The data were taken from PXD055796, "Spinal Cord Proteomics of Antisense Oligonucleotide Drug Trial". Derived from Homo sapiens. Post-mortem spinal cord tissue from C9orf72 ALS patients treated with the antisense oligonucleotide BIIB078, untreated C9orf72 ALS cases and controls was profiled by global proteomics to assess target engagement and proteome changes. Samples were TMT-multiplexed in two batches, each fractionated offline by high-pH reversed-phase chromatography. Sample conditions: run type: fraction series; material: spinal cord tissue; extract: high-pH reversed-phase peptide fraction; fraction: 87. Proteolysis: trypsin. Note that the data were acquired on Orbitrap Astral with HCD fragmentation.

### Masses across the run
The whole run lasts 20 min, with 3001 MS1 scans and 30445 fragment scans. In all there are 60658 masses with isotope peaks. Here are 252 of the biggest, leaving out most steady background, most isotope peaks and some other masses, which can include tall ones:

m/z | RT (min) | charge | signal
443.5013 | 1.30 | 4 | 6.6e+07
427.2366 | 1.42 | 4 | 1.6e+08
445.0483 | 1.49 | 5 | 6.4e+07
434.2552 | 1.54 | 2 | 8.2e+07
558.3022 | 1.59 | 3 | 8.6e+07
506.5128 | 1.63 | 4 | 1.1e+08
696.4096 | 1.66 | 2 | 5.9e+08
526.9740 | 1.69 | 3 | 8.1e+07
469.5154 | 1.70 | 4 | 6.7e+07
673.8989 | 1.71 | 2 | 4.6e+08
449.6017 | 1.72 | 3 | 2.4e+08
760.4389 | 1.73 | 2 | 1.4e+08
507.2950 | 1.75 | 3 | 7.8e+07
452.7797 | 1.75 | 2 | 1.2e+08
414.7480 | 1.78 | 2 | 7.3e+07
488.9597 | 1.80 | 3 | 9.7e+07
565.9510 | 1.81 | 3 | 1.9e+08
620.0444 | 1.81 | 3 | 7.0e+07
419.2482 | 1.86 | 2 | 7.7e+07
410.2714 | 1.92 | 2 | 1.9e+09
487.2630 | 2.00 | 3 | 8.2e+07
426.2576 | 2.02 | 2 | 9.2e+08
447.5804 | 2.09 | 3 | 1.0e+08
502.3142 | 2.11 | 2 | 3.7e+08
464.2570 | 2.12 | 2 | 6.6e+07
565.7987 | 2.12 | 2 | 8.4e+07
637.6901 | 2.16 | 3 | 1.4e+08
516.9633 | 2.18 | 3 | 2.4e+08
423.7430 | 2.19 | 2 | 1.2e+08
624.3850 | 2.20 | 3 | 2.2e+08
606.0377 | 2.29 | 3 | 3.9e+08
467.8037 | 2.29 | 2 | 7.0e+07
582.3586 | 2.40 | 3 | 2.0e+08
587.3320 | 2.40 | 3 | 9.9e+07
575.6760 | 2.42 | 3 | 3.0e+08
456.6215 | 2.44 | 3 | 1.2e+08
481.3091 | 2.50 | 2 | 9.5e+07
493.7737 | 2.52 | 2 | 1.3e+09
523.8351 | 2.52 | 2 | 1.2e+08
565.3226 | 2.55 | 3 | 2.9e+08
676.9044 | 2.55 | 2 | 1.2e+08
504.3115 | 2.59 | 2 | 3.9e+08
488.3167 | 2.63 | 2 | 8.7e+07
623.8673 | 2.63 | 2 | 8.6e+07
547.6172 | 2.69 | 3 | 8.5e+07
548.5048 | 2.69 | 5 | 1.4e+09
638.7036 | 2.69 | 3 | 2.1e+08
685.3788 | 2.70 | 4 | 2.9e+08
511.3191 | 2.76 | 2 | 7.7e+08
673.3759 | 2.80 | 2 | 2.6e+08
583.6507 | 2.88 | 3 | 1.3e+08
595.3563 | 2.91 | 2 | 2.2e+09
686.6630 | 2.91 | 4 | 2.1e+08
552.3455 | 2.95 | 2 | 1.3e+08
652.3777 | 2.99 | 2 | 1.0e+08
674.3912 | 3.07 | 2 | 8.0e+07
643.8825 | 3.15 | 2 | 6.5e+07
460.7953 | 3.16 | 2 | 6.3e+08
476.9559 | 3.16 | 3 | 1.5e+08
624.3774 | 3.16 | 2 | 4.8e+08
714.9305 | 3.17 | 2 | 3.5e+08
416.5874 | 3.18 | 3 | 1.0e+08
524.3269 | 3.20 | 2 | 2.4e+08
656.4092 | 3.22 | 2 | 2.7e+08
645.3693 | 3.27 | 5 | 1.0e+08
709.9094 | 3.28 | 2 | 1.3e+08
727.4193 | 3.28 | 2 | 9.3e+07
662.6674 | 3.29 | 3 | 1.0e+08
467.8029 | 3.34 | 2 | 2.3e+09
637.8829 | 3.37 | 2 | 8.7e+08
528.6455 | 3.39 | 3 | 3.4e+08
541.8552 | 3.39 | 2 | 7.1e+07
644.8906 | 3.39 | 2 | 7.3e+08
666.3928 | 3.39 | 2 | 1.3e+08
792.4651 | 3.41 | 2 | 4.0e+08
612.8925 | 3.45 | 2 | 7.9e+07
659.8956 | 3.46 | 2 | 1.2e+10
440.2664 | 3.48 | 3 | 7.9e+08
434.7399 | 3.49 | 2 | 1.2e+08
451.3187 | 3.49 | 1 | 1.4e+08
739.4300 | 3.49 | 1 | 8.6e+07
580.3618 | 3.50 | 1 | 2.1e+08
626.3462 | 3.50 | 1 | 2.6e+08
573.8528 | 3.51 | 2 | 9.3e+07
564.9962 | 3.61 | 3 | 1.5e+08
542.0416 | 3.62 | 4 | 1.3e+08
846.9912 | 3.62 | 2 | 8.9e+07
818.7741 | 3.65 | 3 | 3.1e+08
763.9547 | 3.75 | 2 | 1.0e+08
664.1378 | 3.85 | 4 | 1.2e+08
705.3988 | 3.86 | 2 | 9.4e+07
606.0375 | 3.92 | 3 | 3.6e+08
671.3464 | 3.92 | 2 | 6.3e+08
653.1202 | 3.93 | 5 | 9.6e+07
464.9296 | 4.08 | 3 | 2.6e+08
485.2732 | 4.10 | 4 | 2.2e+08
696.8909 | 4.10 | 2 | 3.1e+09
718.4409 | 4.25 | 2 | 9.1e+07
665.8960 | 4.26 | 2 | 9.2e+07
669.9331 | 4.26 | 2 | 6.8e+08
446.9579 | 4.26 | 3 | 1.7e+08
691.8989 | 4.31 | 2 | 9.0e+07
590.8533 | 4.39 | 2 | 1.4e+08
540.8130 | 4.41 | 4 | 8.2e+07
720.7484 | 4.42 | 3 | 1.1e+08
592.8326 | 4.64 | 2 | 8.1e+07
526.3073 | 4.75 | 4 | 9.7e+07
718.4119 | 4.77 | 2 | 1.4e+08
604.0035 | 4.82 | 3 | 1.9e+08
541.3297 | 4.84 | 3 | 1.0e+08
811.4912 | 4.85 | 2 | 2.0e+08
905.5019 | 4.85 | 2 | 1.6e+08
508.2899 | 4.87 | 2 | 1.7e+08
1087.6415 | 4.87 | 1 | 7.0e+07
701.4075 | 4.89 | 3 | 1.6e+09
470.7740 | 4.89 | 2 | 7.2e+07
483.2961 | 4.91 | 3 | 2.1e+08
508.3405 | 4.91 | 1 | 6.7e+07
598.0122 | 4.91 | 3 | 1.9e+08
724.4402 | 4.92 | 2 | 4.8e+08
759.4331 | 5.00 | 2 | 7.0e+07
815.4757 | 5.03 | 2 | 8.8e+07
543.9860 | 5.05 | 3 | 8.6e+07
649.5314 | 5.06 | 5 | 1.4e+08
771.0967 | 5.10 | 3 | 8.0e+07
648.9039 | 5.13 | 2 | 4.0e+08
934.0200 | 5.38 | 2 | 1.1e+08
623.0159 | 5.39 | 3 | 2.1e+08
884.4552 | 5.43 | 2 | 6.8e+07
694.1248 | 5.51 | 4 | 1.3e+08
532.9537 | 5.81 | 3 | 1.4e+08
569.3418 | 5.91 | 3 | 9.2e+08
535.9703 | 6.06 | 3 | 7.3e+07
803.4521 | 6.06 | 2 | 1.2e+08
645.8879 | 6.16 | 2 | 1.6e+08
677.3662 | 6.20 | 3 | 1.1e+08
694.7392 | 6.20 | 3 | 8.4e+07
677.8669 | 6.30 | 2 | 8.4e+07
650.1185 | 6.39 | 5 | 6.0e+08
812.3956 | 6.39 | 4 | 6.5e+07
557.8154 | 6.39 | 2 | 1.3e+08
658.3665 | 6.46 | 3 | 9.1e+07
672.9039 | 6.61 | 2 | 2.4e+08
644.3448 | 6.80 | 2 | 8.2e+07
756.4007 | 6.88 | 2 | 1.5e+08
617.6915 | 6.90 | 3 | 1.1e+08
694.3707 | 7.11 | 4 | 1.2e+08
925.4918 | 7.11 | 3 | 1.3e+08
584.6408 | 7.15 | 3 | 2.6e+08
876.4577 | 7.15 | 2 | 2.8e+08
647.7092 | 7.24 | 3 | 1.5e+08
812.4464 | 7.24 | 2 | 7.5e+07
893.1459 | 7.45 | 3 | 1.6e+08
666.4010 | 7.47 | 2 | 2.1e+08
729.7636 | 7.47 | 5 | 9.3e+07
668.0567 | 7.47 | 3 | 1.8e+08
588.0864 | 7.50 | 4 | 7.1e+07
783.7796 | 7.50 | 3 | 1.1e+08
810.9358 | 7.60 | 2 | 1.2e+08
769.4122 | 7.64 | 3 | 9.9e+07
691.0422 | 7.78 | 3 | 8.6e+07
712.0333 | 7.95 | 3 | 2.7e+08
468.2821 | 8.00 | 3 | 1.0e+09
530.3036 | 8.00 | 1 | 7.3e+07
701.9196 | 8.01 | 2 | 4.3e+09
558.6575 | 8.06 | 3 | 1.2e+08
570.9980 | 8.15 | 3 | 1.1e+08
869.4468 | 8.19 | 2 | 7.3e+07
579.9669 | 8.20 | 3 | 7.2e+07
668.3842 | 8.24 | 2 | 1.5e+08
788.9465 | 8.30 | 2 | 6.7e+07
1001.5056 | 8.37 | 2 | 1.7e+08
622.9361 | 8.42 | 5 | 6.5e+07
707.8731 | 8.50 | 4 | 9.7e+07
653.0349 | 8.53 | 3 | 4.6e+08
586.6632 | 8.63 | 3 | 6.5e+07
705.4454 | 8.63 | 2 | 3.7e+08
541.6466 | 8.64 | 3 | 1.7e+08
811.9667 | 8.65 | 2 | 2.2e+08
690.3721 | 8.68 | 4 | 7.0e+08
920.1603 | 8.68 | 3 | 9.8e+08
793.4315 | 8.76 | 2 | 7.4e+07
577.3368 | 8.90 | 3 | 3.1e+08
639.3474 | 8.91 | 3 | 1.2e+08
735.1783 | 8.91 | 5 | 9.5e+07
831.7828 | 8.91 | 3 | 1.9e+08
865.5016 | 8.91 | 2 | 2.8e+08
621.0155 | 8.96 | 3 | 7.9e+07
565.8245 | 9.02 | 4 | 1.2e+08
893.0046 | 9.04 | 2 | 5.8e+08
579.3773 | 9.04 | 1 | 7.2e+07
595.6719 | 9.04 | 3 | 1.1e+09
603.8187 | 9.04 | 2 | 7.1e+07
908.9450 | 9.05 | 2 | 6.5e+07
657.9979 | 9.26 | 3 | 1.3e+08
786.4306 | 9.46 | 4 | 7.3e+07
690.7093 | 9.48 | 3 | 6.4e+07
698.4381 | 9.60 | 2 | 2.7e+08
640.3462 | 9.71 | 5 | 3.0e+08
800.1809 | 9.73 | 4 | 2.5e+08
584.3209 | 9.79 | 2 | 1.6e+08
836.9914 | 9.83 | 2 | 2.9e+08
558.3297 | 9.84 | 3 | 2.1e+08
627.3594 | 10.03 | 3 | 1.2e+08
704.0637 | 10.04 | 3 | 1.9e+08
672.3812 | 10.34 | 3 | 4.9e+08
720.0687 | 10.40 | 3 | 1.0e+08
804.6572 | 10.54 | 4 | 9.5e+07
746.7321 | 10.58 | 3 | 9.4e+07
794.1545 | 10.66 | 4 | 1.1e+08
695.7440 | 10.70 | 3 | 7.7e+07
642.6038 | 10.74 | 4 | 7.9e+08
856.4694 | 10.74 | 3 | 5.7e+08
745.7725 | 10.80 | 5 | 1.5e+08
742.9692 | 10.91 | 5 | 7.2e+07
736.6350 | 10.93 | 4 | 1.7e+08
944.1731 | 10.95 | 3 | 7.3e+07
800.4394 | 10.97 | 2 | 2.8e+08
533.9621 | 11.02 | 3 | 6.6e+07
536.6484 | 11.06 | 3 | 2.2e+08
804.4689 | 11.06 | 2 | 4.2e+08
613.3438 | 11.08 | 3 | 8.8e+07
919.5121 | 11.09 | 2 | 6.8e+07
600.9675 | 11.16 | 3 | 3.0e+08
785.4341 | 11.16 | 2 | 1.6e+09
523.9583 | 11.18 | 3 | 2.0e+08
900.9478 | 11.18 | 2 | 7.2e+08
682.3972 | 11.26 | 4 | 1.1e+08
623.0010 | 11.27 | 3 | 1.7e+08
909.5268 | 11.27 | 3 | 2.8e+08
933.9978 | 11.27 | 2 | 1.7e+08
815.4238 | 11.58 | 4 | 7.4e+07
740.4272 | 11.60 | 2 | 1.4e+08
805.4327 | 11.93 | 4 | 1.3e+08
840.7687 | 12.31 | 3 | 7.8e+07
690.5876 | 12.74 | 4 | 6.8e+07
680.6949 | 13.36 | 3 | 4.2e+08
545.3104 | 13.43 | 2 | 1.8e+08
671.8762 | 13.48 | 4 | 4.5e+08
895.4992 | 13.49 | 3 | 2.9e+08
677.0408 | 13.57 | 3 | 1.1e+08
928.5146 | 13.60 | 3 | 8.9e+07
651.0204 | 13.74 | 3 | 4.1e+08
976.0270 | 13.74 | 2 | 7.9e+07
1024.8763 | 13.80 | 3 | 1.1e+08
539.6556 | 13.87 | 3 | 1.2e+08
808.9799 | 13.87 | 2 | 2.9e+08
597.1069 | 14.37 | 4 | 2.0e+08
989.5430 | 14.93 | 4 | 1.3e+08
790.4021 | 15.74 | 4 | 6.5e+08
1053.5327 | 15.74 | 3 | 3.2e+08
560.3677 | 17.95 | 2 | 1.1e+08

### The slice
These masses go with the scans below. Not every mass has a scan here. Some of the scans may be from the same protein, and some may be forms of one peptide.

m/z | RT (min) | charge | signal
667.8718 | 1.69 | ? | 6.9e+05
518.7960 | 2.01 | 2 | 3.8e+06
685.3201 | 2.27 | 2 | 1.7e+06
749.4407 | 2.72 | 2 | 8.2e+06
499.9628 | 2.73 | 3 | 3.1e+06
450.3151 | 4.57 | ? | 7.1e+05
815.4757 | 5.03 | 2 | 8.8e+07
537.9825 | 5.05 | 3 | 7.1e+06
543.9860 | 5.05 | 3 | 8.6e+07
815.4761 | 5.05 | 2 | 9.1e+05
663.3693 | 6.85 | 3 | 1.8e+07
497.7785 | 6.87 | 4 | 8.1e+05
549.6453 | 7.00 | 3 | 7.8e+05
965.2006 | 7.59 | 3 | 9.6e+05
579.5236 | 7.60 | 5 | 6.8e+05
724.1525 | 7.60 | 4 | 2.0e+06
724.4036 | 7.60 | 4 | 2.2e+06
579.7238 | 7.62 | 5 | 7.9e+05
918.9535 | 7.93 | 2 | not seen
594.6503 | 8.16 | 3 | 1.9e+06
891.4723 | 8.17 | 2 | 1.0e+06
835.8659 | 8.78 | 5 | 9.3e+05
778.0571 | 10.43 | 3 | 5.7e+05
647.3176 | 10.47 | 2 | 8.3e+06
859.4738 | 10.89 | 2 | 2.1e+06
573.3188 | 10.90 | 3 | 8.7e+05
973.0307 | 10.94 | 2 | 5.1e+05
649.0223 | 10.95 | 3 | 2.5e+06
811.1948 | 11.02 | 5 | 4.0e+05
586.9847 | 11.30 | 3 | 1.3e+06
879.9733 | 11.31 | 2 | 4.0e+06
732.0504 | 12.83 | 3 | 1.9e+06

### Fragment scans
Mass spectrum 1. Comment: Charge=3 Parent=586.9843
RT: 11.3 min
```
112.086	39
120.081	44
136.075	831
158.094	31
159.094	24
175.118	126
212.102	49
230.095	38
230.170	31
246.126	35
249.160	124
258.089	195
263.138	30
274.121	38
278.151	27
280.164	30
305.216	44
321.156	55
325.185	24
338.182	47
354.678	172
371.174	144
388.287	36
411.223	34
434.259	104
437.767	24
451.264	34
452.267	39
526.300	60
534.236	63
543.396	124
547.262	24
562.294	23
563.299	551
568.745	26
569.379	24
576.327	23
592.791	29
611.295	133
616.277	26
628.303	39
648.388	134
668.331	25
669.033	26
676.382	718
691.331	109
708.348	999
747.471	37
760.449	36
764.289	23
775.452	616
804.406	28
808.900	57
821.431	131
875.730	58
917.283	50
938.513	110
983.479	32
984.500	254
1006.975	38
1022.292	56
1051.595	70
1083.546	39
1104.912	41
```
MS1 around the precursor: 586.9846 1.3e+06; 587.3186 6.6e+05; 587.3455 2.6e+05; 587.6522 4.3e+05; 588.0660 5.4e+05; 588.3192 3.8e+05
Fragment assignments: {"708.348": "y5", "136.075": "Imm-Y", "676.382": "b3", "775.452": "b4", "563.299": "b2", "984.500": "y7", "258.089": "int. PC[Carbamidomethyl]", "354.678": "y5^2", "371.174": "int. LPC[Carbamidomethyl]", "648.388": "a3", "611.295": "y4", "821.431": "y6", "175.118": "y1", "938.513": "b5", "434.259": "b1", "1051.595": "b6", "534.236": "int. YLPC[Carbamidomethyl]", "321.156": "y2-17", "338.182": "y2", "305.216": "whole tag", "112.086": "Imm-R-17", "274.121": "int. C[Carbamidomethyl]I", "230.095": "int. PC[Carbamidomethyl]-28", "246.126": "int. C[Carbamidomethyl]I-28", "451.264": "y3", "411.223": "y6^2", "158.094": "y1-17", "263.138": "int. VY", "804.406": "y6-17"}
Possible peptides:
1. [TMTpro]-EEIVYLPC[Carbamidomethyl]IYR	confident
From: Methanethiol oxidase (SELENBP1, Q13228)

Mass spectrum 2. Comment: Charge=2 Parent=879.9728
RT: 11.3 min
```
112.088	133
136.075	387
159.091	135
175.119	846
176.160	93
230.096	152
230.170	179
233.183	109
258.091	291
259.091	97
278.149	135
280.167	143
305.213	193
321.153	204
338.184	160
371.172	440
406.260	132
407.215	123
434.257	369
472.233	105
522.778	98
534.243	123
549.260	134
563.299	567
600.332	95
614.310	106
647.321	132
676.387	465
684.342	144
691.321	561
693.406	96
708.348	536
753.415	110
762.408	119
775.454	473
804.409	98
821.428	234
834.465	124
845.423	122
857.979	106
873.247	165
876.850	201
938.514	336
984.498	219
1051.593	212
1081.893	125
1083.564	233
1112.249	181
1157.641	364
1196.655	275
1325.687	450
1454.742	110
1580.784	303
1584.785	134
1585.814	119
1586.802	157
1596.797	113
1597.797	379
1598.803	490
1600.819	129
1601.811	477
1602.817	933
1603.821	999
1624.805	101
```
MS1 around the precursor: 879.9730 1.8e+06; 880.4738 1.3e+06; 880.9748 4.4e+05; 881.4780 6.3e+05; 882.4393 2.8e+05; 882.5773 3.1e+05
Same neutral mass as scan 1, at another charge and at about the same time. Recurring here: scan 1's b4, b5, b6, y1, y2, y5, y6 and y7.
Fragment assignments: {"175.119": "y1", "563.299": "b2", "691.321": "y5-17", "708.348": "y5", "775.454": "b4", "676.387": "b3", "1325.687": "y10", "371.172": "int. LPC[Carbamidomethyl]", "136.075": "Imm-Y", "434.257": "b1", "938.514": "b5", "258.091": "int. PC[Carbamidomethyl]", "1196.655": "y9", "821.428": "y6", "1083.564": "y8", "984.498": "y7", "1051.593": "b6", "321.153": "y2-17", "305.213": "whole tag", "338.184": "y2", "230.096": "int. PC[Carbamidomethyl]-28", "112.088": "Imm-R-17", "406.260": "a1", "804.409": "y6-17"}
Possible peptides:
1. [TMTpro]-EEIVYLPC[Carbamidomethyl]IYR	confident
From: Methanethiol oxidase (SELENBP1, Q13228)

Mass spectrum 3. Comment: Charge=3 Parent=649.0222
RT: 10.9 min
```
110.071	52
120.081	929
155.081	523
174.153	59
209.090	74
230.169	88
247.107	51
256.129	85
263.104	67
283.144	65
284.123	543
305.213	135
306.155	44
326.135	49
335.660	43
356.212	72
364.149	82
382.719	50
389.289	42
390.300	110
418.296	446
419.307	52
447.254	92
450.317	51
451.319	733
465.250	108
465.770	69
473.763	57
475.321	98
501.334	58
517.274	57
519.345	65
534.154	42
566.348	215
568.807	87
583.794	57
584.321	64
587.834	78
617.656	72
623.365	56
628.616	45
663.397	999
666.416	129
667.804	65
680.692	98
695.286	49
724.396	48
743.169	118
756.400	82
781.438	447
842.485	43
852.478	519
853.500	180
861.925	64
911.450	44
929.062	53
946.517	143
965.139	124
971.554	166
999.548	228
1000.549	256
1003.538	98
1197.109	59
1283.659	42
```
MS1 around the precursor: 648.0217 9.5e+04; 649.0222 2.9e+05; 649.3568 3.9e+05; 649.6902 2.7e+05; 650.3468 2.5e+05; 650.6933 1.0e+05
Fragment assignments: {"663.397": "y3", "120.081": "Imm-F", "451.319": "y1", "284.123": "int. PGE", "155.081": "int. PG", "852.478": "b5", "781.438": "b4", "418.296": "b1", "1000.549": "b6+i", "999.548": "b6", "566.348": "y2", "971.554": "a6", "946.517": "y6", "305.213": "whole tag", "666.416": "b3", "390.300": "a1", "465.250": "y6-17^2", "364.149": "int. TFD", "263.104": "int. FD", "519.345": "b2", "501.334": "b2-18", "473.763": "y6^2"}
Possible peptides:
1. [TMTpro]-ITFDAFPGEPDK[TMTpro]	confident
From: Aminoacyl tRNA synthase complex-interacting multifunctional protein 1 (AIMP1, Q12904)

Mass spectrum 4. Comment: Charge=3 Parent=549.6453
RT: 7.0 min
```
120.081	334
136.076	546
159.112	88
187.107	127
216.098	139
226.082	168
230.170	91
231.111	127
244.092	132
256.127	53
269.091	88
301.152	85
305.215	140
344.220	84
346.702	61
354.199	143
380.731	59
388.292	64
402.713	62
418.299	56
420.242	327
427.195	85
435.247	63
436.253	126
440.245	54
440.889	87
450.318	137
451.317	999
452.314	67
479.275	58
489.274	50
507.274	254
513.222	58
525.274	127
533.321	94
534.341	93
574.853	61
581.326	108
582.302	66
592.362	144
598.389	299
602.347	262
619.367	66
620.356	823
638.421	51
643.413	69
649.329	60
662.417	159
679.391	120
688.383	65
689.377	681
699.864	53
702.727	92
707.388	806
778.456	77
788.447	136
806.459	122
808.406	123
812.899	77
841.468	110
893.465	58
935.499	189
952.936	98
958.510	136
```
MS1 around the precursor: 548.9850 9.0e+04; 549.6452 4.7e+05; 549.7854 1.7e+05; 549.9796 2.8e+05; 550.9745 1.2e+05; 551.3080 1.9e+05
Fragment assignments: {"451.317": "y1", "620.356": "b3", "707.388": "b4", "689.377": "b4-18", "120.081": "Imm-F", "420.242": "b1", "598.389": "y2", "602.347": "b3-18", "507.274": "b2", "226.082": "int. NE-18", "592.362": "a3", "305.215": "whole tag", "216.098": "int. NE-28", "788.447": "b5-18", "244.092": "int. NE", "187.107": "int. SV", "806.459": "b5", "679.391": "a4", "841.468": "y4", "159.112": "int. SV-28", "301.152": "int. SVN", "479.275": "a2"}
Possible peptides:
1. [TMTpro]-DSLSVNEFK[TMTpro]	confident
From: Protein S100-A13 (S100A13, Q99584)

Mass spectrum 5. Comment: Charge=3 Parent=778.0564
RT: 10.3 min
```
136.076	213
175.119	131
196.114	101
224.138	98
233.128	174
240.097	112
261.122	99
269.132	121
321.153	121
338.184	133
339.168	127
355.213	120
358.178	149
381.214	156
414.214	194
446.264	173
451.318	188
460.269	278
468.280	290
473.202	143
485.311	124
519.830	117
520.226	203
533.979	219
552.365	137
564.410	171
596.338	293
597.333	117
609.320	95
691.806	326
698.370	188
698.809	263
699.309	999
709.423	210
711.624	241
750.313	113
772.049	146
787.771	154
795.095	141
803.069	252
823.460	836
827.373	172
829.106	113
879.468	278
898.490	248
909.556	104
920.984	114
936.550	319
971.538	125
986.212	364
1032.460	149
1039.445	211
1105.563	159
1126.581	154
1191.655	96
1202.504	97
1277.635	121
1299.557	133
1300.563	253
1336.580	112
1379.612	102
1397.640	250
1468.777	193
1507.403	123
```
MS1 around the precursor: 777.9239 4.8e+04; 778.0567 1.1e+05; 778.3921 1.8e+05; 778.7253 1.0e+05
Fragment assignments: {"823.460": "b4", "936.550": "b5", "596.338": "b2", "468.280": "b1", "698.809": "y11^2", "136.076": "Imm-Y", "1039.445": "y8", "709.423": "b3", "520.226": "y8^2", "827.373": "y6", "358.178": "int. PPY", "772.049": "parent-18^3", "473.202": "int. PYPD", "1299.557": "y10", "338.184": "y2", "175.119": "y1", "321.153": "y2-17", "1379.612": "y11-17", "1202.504": "y9"}
Possible peptides:
1. [TMTpro]-YQLNLPPYPDTEC[Carbamidomethyl]VYR	confident
From: NAD(P)H-hydrate epimerase (NAXE, Q8NCW5)

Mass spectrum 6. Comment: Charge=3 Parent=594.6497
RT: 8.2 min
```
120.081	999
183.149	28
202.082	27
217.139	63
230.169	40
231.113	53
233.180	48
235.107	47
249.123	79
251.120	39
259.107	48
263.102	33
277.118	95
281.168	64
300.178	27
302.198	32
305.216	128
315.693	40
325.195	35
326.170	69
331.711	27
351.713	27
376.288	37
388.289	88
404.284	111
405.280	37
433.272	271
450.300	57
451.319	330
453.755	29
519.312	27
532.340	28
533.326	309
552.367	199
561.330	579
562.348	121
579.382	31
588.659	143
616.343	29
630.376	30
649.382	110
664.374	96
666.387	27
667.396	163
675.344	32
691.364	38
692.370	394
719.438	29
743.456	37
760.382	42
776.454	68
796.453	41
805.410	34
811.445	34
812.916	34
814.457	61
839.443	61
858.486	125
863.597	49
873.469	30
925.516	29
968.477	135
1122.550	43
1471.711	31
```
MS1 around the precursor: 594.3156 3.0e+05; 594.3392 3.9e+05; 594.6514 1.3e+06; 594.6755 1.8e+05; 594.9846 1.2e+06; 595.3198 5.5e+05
Fragment assignments: {"120.081": "Imm-F", "561.330": "b2", "692.370": "b3", "451.319": "y1", "433.272": "b1", "552.367": "y2", "667.396": "y3", "968.477": "b5", "305.216": "whole tag", "649.382": "y3-18", "664.374": "a3", "277.118": "int. FE", "249.123": "int. FE-28", "814.457": "y4", "839.443": "b4", "259.107": "int. FE-18", "235.107": "int. FD-28", "796.453": "y4-18", "405.280": "a1", "325.195": "y3-18^2", "811.445": "a4", "263.102": "int. FD", "675.344": "y8^2"}
Possible peptides:
1. [TMTpro]-QQMFEFDTK[TMTpro]	confident
From: Ubiquitin carboxyl-terminal hydrolase isozyme L5 (UCHL5, Q9Y5K5)

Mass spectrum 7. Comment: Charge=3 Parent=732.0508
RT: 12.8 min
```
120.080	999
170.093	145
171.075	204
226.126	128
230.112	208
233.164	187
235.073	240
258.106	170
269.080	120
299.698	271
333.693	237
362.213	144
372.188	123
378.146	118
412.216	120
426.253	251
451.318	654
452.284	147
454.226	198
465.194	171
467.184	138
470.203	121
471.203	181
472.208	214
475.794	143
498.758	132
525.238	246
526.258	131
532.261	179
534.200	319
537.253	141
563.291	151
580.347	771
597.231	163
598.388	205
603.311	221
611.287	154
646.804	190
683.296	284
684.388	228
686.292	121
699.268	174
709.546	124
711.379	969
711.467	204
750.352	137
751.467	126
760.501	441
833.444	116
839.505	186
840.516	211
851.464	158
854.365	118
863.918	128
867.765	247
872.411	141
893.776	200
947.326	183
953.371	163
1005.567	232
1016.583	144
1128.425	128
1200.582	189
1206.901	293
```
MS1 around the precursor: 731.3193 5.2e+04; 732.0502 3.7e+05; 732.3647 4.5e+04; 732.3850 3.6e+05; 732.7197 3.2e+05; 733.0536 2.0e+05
Fragment assignments: {"120.080": "Imm-F", "451.318": "y1", "683.296": "b6", "299.698": "y2^2", "235.073": "b2", "840.516": "y4", "598.388": "y2", "171.075": "b2-64", "711.467": "y3", "258.106": "b3-64", "475.794": "y5-18^2", "372.188": "int. IGNS", "854.365": "b8"}
Possible peptides:
1. M[Oxidation]SSTFIGNSTAIQELFK[TMTpro]	leaning
From: Tubulin beta-3 chain (TUBB3, Q13509), if the peptide is right

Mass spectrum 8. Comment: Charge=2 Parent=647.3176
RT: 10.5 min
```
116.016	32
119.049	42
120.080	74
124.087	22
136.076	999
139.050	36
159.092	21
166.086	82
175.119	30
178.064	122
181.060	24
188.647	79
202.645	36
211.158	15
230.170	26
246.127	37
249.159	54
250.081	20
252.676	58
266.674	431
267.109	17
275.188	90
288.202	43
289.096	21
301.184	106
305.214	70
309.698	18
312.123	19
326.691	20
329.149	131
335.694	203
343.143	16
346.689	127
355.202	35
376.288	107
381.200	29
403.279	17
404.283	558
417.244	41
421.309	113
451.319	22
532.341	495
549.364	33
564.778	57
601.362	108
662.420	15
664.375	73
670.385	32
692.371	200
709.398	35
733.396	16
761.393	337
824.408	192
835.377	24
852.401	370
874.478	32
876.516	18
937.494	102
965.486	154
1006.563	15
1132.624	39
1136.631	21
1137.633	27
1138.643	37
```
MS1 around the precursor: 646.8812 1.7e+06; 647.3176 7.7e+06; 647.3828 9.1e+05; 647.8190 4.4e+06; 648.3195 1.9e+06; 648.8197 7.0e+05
Fragment assignments: {"136.076": "Imm-Y", "404.283": "b1", "532.341": "b2", "852.401": "b4", "692.371": "b3", "824.408": "a4", "965.486": "b5", "329.149": "y2", "376.288": "a1", "937.494": "a5", "166.086": "y1", "120.080": "Imm-F", "664.375": "a3", "305.214": "whole tag", "835.377": "b4-17", "289.096": "int. QC[Carbamidomethyl]"}
Possible peptides:
1. [TMTpro]-VQC[Carbamidomethyl]C[Carbamidomethyl]LYF	confident
From: Septin-7 (SEPTIN7, Q16181)

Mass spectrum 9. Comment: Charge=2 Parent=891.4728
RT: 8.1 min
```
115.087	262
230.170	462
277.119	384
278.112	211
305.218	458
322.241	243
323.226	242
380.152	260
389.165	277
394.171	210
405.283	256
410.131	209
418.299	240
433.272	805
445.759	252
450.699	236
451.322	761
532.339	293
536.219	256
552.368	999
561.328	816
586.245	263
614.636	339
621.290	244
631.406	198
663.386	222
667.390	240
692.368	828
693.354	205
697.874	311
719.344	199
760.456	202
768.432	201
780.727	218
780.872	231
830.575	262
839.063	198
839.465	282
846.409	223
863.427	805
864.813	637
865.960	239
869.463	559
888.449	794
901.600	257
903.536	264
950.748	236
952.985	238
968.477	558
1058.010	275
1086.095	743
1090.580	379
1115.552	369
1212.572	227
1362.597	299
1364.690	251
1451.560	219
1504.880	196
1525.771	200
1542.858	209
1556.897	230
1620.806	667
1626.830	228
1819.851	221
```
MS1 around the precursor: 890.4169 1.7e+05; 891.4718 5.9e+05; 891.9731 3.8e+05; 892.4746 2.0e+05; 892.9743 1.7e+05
Same neutral mass as scan 6, in a different charge state and at about the same time. The peaks in common include that scan's b1, b2, b3, b5, y1, y2 and y3.
Fragment assignments: {"552.368": "y2", "692.368": "b3", "561.328": "b2", "433.272": "b1", "451.322": "y1", "968.477": "b5", "1090.580": "y6", "1115.552": "b6", "536.219": "int. QMFE", "405.283": "a1", "667.390": "y3", "1212.572": "b7-18"}
Possible peptides:
1. [TMTpro]-QQMFEFDTK[TMTpro]	confident
From: Ubiquitin carboxyl-terminal hydrolase isozyme L5 (UCHL5, Q9Y5K5)

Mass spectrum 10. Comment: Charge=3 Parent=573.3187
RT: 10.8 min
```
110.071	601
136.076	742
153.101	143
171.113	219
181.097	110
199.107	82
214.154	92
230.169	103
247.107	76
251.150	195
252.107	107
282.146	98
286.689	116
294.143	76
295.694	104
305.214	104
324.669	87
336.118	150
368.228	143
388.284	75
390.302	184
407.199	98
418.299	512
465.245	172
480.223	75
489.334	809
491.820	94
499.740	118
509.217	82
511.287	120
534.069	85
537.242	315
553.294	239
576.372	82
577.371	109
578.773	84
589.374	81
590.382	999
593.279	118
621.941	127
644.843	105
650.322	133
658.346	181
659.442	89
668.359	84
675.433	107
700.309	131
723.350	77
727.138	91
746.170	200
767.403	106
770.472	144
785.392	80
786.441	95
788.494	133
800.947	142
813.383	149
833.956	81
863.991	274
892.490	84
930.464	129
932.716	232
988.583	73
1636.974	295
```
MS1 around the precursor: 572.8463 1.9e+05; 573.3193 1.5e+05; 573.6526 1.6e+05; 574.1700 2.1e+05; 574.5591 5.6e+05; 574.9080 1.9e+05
Fragment assignments: {"590.382": "b3", "489.334": "b2", "136.076": "Imm-Y", "110.071": "Imm-H", "418.299": "b1", "171.113": "int. TP-28", "251.150": "int. HL", "390.302": "a1", "465.245": "y4-17", "336.118": "int. YGD", "770.472": "b5-18", "368.228": "y3", "930.464": "y8", "181.097": "int. TP-18", "252.107": "int. NH", "767.403": "y7", "305.214": "whole tag", "199.107": "int. TP"}
Possible peptides:
1. [TMTpro]-LATPTYGDLNHLV	confident
From: Tubulin beta-3 chain (TUBB3, Q13509)

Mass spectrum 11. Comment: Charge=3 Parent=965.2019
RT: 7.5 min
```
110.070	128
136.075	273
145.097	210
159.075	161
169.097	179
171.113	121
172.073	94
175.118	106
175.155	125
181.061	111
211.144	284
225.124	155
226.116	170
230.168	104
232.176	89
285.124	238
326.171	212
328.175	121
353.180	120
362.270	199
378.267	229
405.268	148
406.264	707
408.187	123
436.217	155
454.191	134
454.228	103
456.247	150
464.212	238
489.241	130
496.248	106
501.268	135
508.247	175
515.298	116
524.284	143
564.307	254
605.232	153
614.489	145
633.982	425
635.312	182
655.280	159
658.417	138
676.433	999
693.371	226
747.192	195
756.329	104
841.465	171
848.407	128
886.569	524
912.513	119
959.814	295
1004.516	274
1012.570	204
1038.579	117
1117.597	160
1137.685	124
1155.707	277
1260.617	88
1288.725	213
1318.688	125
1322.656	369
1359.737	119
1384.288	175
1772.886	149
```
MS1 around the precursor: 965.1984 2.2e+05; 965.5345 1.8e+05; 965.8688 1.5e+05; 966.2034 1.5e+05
Fragment assignments: {"676.433": "y3", "406.264": "b1", "886.569": "y5", "1155.707": "y8", "378.267": "a1", "326.171": "int. PID", "436.217": "int. PGPPS", "353.180": "int. PPSA", "912.513": "b7"}
Possible peptides:
1. [TMTpro]-TPGPPSAQSSPIDAQPATPLPQK[TMTpro]	fairly confident
From: Synaptojanin-1 (SYNJ1, O43426)

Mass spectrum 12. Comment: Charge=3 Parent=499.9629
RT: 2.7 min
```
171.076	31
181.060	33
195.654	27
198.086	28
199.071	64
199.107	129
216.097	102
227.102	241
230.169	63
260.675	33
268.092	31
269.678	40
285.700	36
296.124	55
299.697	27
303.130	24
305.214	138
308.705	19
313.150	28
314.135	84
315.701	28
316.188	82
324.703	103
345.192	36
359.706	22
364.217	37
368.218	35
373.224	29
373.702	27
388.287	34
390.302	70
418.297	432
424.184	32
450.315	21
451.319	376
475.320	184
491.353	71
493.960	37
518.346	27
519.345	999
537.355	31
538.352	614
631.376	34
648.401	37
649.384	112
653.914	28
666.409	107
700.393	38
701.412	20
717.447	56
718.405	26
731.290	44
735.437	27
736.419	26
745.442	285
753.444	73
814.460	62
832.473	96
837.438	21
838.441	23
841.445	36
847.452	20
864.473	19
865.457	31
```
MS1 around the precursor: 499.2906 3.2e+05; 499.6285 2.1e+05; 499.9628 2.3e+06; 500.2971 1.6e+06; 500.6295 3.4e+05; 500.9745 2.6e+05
Fragment assignments: {"519.345": "b2", "538.352": "y2", "418.297": "b1", "451.319": "y1", "745.442": "b4", "227.102": "int. PE", "305.214": "whole tag", "199.107": "int. TP", "649.384": "y3-17", "666.409": "y3", "324.703": "y3-18^2", "216.097": "int. SQ", "832.473": "b5", "314.135": "int. PES", "753.444": "y4", "491.353": "a2", "390.302": "a1", "814.460": "b5-18", "717.447": "a4", "296.124": "int. PES-18", "269.678": "y2^2", "493.960": "parent-18^3", "648.401": "y3-18", "368.218": "y4-18^2", "260.675": "y2-18^2", "865.457": "y5-17", "198.086": "int. SQ-18", "735.437": "y4-18", "736.419": "y4-17", "303.130": "int. SQS", "864.473": "y5-18"}
Possible peptides:
1. [TMTpro]-LTPESQSK[TMTpro]	confident
From: Synaptojanin-1 (SYNJ1, O43426)

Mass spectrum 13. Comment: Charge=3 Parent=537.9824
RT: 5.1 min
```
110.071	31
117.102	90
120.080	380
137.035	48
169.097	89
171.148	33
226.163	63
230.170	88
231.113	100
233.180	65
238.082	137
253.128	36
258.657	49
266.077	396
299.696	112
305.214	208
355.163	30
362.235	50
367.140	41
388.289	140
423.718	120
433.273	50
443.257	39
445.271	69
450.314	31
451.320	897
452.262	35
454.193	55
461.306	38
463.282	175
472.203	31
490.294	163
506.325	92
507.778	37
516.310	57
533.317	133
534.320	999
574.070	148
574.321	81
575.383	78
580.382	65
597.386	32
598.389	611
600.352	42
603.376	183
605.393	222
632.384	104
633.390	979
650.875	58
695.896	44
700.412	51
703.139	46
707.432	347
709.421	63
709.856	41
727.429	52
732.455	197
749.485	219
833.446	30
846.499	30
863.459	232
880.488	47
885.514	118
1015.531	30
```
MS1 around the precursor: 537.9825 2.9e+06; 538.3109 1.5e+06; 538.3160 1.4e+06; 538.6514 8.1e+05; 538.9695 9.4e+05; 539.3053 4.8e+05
Fragment assignments: {"534.320": "b3", "633.390": "b4", "451.320": "y1", "598.389": "y2", "120.080": "Imm-F", "863.459": "y5-17", "605.393": "a4", "305.214": "whole tag", "732.455": "b5", "463.282": "b2", "885.514": "b7-18", "299.696": "y2^2", "506.325": "a3", "445.271": "b2-18", "709.421": "y3", "226.163": "y1^2", "516.310": "b3-18", "362.235": "b1", "880.488": "y5", "846.499": "b6"}
Possible peptides:
1. [TMTpro]-GTAVVNGE[Dehydrated]FK[TMTpro]	doubtful
From: Thioredoxin-dependent peroxide reductase, mitochondrial (PRDX3, P30048), if the peptide is right

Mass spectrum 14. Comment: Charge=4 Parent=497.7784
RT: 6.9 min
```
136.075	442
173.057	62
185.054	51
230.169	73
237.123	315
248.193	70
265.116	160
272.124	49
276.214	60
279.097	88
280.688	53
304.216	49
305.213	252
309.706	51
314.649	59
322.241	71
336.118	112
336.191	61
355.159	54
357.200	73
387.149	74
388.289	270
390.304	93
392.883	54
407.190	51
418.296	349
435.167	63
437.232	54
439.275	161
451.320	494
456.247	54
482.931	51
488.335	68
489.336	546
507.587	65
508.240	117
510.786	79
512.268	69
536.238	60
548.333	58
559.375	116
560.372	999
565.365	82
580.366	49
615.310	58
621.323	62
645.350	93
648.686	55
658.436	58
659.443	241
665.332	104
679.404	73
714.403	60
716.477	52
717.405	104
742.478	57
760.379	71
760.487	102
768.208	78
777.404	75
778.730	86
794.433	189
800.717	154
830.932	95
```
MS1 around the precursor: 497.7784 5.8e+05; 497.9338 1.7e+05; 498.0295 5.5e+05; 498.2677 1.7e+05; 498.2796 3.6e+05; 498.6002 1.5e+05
Fragment assignments: {"560.372": "b3", "489.336": "b2", "451.320": "y1", "136.075": "Imm-Y", "418.296": "b1", "237.123": "int. TY-28", "305.213": "whole tag", "659.443": "b4", "794.433": "y4", "265.116": "int. TY", "336.118": "int. YN[Deamidated]G", "665.332": "y9^2", "760.487": "b5", "390.304": "a1", "279.097": "int. YN[Deamidated]", "565.365": "y2", "777.404": "y4-17", "387.149": "int. N[Deamidated]GVD", "679.404": "y3", "173.057": "int. N[Deamidated]G", "548.333": "y2-17", "742.478": "b5-18", "272.124": "int. N[Deamidated]GV"}
Possible peptides:
1. [TMTpro]-LAAVTYN[Deamidated]GVDNNK[TMTpro]	fairly confident
From: Septin-7 (SEPTIN7, Q16181)

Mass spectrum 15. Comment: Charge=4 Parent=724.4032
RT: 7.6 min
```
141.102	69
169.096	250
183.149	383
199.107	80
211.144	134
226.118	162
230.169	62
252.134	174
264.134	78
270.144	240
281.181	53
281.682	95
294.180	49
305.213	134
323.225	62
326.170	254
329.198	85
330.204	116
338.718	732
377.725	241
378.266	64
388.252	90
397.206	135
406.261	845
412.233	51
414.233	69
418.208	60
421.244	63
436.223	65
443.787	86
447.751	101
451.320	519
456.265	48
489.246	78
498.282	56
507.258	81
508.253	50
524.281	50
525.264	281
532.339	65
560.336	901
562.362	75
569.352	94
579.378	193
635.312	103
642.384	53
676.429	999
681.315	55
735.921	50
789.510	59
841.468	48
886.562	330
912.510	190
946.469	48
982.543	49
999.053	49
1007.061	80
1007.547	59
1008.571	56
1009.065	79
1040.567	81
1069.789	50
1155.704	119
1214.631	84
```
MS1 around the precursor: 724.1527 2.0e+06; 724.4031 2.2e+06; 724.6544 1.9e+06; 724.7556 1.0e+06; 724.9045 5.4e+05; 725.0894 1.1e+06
Fragment assignments: {"676.429": "y3", "560.336": "b3", "406.261": "b1", "338.718": "y3^2", "451.320": "y1", "183.149": "int. PI-28", "886.562": "y5", "525.264": "int. PIDAQ", "326.170": "int. PID", "169.096": "int. PA", "270.144": "int. PAT", "579.378": "y2", "912.510": "b7", "252.134": "int. PGP", "226.118": "int. QP", "397.206": "int. PIDA", "211.144": "int. PI", "305.213": "whole tag", "1155.704": "y8", "330.204": "y3-17^2", "281.682": "y2-17^2", "569.352": "y8-18^2", "443.787": "y5^2", "1214.631": "b10", "507.258": "int. PGPPSA", "1040.567": "b8", "199.107": "int. TP", "141.102": "int. PA-28", "532.339": "a3", "378.266": "a1", "789.510": "y4", "642.384": "y9^2", "982.543": "y16-18^2", "841.468": "b6"}
Possible peptides:
1. [TMTpro]-TPGPPSAQSSPIDAQPATPLPQK[TMTpro] isolated at M+1	confident
From: Synaptojanin-1 (SYNJ1, O43426)

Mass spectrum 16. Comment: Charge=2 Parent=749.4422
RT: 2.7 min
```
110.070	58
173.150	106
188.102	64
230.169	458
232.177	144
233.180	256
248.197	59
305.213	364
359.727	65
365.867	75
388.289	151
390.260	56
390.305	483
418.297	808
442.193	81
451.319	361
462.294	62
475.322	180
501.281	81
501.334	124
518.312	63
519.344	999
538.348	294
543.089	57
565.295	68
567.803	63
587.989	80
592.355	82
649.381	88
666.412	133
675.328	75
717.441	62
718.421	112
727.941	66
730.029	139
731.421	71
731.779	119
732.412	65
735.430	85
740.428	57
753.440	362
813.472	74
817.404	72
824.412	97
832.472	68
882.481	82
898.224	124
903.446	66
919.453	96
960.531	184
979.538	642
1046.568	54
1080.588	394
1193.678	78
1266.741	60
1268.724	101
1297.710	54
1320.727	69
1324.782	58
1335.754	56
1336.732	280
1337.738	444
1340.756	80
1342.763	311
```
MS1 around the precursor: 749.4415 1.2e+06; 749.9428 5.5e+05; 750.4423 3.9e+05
Same neutral mass as scan 12, in a different charge state and at about the same time. Recurring here: scan 12's b1, b2, b5, y1, y2, y3 and y4.
Fragment assignments: {"519.344": "b2", "418.297": "b1", "979.538": "y6", "390.305": "a1", "1080.588": "y7", "305.213": "whole tag", "753.440": "y4", "451.319": "y1", "538.348": "y2", "960.531": "b6", "666.412": "y3", "501.334": "b2-18", "649.381": "y3-17", "735.430": "y4-18", "882.481": "y5", "442.193": "int. PESQ", "832.472": "b5", "740.428": "parent-18^2"}
Possible peptides:
1. [TMTpro]-LTPESQSK[TMTpro]	confident
From: Synaptojanin-1 (SYNJ1, O43426)

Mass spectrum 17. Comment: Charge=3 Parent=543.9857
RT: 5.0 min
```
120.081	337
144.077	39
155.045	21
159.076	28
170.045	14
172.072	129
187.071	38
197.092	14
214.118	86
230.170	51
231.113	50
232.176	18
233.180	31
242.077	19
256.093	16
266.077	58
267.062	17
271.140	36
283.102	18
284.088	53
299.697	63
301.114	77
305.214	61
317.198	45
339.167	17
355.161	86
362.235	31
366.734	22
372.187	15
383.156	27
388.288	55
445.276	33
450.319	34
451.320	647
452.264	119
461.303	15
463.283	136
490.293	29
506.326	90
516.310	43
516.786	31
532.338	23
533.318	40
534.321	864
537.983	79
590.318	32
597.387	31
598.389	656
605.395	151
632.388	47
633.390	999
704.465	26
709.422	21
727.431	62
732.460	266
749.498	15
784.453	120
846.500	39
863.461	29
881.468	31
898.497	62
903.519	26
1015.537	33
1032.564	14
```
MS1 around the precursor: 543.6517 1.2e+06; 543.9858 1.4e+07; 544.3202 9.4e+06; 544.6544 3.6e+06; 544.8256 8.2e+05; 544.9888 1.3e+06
Fragment assignments: {"633.390": "b4", "534.321": "b3", "598.389": "y2", "451.320": "y1", "120.081": "Imm-F", "732.460": "b5", "605.395": "a4", "463.283": "b2", "172.072": "int. NG", "784.453": "y4", "506.326": "a3", "214.118": "int. VN", "537.983": "parent-18^3", "301.114": "int. NGE", "299.697": "y2^2", "727.431": "y3", "898.497": "y5", "305.214": "whole tag", "516.310": "b3-18", "846.500": "b6", "144.077": "int. NG-28", "187.071": "int. GE", "271.140": "int. VNG", "1015.537": "b8-17", "445.276": "b2-18", "362.235": "b1", "881.468": "y5-17", "159.076": "int. GE-28", "903.519": "b7", "704.465": "a5", "709.422": "y3-18", "283.102": "int. NGE-18", "1032.564": "b8"}
Possible peptides:
1. [TMTpro]-GTAVVNGEFK[TMTpro]	confident
From: Thioredoxin-dependent peroxide reductase, mitochondrial (PRDX3, P30048)

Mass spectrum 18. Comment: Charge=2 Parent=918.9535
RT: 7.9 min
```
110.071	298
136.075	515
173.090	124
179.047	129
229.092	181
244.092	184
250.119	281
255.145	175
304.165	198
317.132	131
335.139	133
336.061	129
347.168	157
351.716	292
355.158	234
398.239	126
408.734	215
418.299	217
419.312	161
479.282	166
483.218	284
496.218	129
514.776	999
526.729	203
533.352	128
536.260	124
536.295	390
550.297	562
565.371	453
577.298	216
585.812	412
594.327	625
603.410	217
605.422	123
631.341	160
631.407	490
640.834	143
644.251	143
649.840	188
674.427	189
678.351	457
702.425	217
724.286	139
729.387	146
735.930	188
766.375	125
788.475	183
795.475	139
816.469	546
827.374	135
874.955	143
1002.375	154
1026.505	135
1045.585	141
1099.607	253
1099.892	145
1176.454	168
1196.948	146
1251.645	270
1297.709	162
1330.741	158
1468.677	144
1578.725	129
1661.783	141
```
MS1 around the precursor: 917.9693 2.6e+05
Fragment assignments: {"550.297": "b7^2", "816.469": "b4", "678.351": "b10^2", "565.371": "b2", "585.812": "b8^2", "110.071": "Imm-H", "483.218": "int. PDAAQ", "1099.607": "b7", "355.158": "int. PDAA", "702.425": "b3", "577.298": "b8-17^2", "304.165": "int. GFV", "674.427": "a3", "649.840": "b9^2", "788.475": "a4", "640.834": "b9-18^2", "335.139": "y3", "179.047": "y1"}
Possible peptides:
1. [TMTpro]-FLHNPDAAQGFVGC[Carbamidomethyl]	confident
From: Methanethiol oxidase (SELENBP1, Q13228)

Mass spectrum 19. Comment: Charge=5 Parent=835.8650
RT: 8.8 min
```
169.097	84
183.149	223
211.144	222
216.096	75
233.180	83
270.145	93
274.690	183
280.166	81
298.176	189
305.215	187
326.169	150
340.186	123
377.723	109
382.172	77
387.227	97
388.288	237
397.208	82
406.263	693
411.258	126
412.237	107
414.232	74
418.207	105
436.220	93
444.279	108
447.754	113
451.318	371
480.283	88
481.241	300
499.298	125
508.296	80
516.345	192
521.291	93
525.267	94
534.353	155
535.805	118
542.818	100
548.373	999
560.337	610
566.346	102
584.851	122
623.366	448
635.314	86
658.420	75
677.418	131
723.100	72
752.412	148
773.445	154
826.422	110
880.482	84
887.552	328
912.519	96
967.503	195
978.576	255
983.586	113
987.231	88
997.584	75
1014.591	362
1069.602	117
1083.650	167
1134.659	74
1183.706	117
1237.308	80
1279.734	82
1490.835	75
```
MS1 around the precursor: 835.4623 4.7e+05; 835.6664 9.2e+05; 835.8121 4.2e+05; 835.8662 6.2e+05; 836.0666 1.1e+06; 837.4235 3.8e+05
Fragment assignments: {"548.373": "y2", "406.263": "b1", "560.337": "b3", "451.318": "y1", "887.552": "y5", "481.241": "int. PPSAQ", "978.576": "y12^2", "183.149": "int. PI-28", "211.144": "int. PI", "298.176": "int. SPI", "305.215": "whole tag", "274.690": "y2^2", "1083.650": "y14^2", "773.445": "int. PQK[TMTpro]D", "326.169": "int. PID", "677.418": "y3", "499.298": "y6-18^2", "340.186": "int. PLE", "1183.706": "y8", "983.586": "int. PLPQK[TMTpro]D", "444.279": "y5^2", "912.519": "b7", "525.267": "int. PIDAQ", "270.145": "int. PAT", "436.220": "int. PGPPS", "987.231": "y22^3", "480.283": "int. PATPL", "169.097": "int. PA", "397.208": "int. PIDA", "280.166": "int. SPI-18", "658.420": "int. PQK[TMTpro]", "216.096": "int. QS"}
Possible peptides:
1. [TMTpro]-TPGPPSAQSSPIDAQPATPLPQK[TMTpro]DPAQPLEPK[TMTpro] isolated at M+2	fairly confident
From: Synaptojanin-1 (SYNJ1, O43426)

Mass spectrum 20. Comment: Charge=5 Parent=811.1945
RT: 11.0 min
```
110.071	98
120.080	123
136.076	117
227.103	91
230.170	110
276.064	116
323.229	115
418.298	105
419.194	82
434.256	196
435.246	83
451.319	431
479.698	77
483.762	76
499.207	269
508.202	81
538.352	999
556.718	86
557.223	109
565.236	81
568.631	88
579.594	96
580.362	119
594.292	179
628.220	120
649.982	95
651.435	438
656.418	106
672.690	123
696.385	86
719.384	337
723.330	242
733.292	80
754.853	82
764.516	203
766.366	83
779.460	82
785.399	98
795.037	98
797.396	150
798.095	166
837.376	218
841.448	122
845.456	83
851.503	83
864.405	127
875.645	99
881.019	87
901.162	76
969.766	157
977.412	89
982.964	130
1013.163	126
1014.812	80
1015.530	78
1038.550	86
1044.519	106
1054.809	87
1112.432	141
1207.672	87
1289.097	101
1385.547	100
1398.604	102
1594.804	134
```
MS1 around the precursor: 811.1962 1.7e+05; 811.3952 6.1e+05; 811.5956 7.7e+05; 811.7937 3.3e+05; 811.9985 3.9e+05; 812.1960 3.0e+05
Fragment assignments: {"538.352": "y2", "651.435": "y3", "451.319": "y1", "723.330": "b3", "837.376": "b4", "764.516": "y4", "434.256": "b1", "594.292": "b2", "1112.432": "b6", "120.080": "Imm-F", "1398.604": "b23-17^2", "1385.547": "b8", "110.071": "Imm-H", "1038.550": "y19-18^2", "419.194": "int. M[Oxidation]GTL"}
Possible peptides:
1. [TMTpro]-EC[Carbamidomethyl]ENC[Carbamidomethyl]DC[Carbamidomethyl]LQGFQLTHSLGGGTGSGM[Oxidation]GTLLISK[TMTpro]	fairly confident
From: Tubulin beta-3 chain (TUBB3, Q13509)

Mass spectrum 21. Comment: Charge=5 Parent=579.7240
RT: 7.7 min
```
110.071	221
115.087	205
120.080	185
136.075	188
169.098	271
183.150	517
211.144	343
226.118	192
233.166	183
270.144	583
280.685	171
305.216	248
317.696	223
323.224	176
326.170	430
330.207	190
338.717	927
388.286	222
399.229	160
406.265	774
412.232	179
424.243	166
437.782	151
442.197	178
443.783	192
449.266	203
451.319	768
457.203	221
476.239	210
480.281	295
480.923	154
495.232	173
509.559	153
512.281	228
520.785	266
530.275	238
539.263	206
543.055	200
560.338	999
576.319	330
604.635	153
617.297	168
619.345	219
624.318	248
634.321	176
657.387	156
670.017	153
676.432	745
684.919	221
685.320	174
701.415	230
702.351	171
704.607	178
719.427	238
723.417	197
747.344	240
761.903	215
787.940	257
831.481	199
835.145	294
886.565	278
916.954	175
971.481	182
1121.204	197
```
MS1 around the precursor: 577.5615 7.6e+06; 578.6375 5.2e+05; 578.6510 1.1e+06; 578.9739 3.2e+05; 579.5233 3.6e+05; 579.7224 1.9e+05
Fragment assignments: {"560.338": "b3", "338.717": "y3^2", "406.265": "b1", "451.319": "y1", "676.432": "y3", "270.144": "int. PAT", "326.170": "int. PID", "480.281": "int. PATPL", "886.565": "y5", "305.216": "whole tag", "831.481": "y13-18^2", "443.783": "y5^2", "330.207": "y3-17^2", "657.387": "b4"}
Possible peptides:
1. [TMTpro]-TPGPPSAQSSPIDAQPATPLPQK[TMTpro] isolated at M+1	fairly confident
From: Synaptojanin-1 (SYNJ1, O43426)

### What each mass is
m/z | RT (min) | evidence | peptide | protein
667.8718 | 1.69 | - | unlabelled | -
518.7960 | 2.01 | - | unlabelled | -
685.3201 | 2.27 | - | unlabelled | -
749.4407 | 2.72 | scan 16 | [TMTpro]-LTPESQSK[TMTpro] | SYNJ1
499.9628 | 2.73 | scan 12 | [TMTpro]-LTPESQSK[TMTpro] | SYNJ1
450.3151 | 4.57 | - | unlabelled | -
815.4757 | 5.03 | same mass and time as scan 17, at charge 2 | [TMTpro]-GTAVVNGEFK[TMTpro] | PRDX3
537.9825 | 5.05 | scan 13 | [TMTpro]-GTAVVNGE[Dehydrated]FK[TMTpro] (only a guess) | PRDX3, if the peptide is right
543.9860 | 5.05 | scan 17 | [TMTpro]-GTAVVNGEFK[TMTpro] | PRDX3
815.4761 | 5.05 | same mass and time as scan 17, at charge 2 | [TMTpro]-GTAVVNGEFK[TMTpro] | PRDX3
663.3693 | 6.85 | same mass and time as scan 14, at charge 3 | [TMTpro]-LAAVTYN[Deamidated]GVDNNK[TMTpro] | SEPTIN7
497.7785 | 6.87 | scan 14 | [TMTpro]-LAAVTYN[Deamidated]GVDNNK[TMTpro] | SEPTIN7
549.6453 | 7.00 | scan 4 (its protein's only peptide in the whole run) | [TMTpro]-DSLSVNEFK[TMTpro] | S100A13 (rests on one peptide)
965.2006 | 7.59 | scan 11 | [TMTpro]-TPGPPSAQSSPIDAQPATPLPQK[TMTpro] | SYNJ1
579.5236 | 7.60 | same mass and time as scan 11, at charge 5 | [TMTpro]-TPGPPSAQSSPIDAQPATPLPQK[TMTpro] | SYNJ1
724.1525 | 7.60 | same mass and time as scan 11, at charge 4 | [TMTpro]-TPGPPSAQSSPIDAQPATPLPQK[TMTpro] | SYNJ1
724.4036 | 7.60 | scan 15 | [TMTpro]-TPGPPSAQSSPIDAQPATPLPQK[TMTpro] isolated at M+1 | SYNJ1
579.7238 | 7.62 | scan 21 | [TMTpro]-TPGPPSAQSSPIDAQPATPLPQK[TMTpro] isolated at M+1 | SYNJ1
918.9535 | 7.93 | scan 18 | [TMTpro]-FLHNPDAAQGFVGC[Carbamidomethyl] | SELENBP1
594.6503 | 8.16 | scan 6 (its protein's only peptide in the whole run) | [TMTpro]-QQMFEFDTK[TMTpro] | UCHL5 (rests on one peptide)
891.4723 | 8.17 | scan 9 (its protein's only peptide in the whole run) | [TMTpro]-QQMFEFDTK[TMTpro] | UCHL5 (rests on one peptide)
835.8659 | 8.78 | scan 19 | [TMTpro]-TPGPPSAQSSPIDAQPATPLPQK[TMTpro]DPAQPLEPK[TMTpro] isolated at M+2 | SYNJ1
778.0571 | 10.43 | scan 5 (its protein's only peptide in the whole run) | [TMTpro]-YQLNLPPYPDTEC[Carbamidomethyl]VYR | NAXE (rests on one peptide)
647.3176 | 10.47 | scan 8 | [TMTpro]-VQC[Carbamidomethyl]C[Carbamidomethyl]LYF | SEPTIN7
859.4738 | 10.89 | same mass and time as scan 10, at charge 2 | [TMTpro]-LATPTYGDLNHLV | TUBB3
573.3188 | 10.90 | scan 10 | [TMTpro]-LATPTYGDLNHLV | TUBB3
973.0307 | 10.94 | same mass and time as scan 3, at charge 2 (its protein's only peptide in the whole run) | [TMTpro]-ITFDAFPGEPDK[TMTpro] | AIMP1 (rests on one peptide)
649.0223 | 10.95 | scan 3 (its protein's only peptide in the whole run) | [TMTpro]-ITFDAFPGEPDK[TMTpro] | AIMP1 (rests on one peptide)
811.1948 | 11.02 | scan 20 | [TMTpro]-EC[Carbamidomethyl]ENC[Carbamidomethyl]DC[Carbamidomethyl]LQGFQLTHSLGGGTGSGM[Oxidation]GTLLISK[TMTpro] | TUBB3
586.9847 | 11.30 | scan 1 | [TMTpro]-EEIVYLPC[Carbamidomethyl]IYR | SELENBP1
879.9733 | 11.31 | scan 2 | [TMTpro]-EEIVYLPC[Carbamidomethyl]IYR | SELENBP1
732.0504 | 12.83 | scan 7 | M[Oxidation]SSTFIGNSTAIQELFK[TMTpro] (uncertain) | TUBB3, if the peptide is right

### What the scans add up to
- Scans 1, 2 and 18: 2 peptides of Methanethiol oxidase (SELENBP1, Q13228). These scans cover residues 24-34 and 255-268 of its 472 residues.
- Scans 8 and 14: 2 peptides of Septin-7 (SEPTIN7, Q16181). These scans cover residues 158-164 and 314-326 of its 437 residues.
- Scans 10 and 20: 2 peptides of Tubulin beta-3 chain (TUBB3, Q13509). These scans cover residues 123-154 and 217-229 of its 450 residues. Scan 7 may belong here too.
- Scans 11, 12, 15, 16, 19 and 21: 3 peptides of Synaptojanin-1 (SYNJ1, O43426). These scans cover residues 1075-1106 and 1219-1226 of its 1573 residues.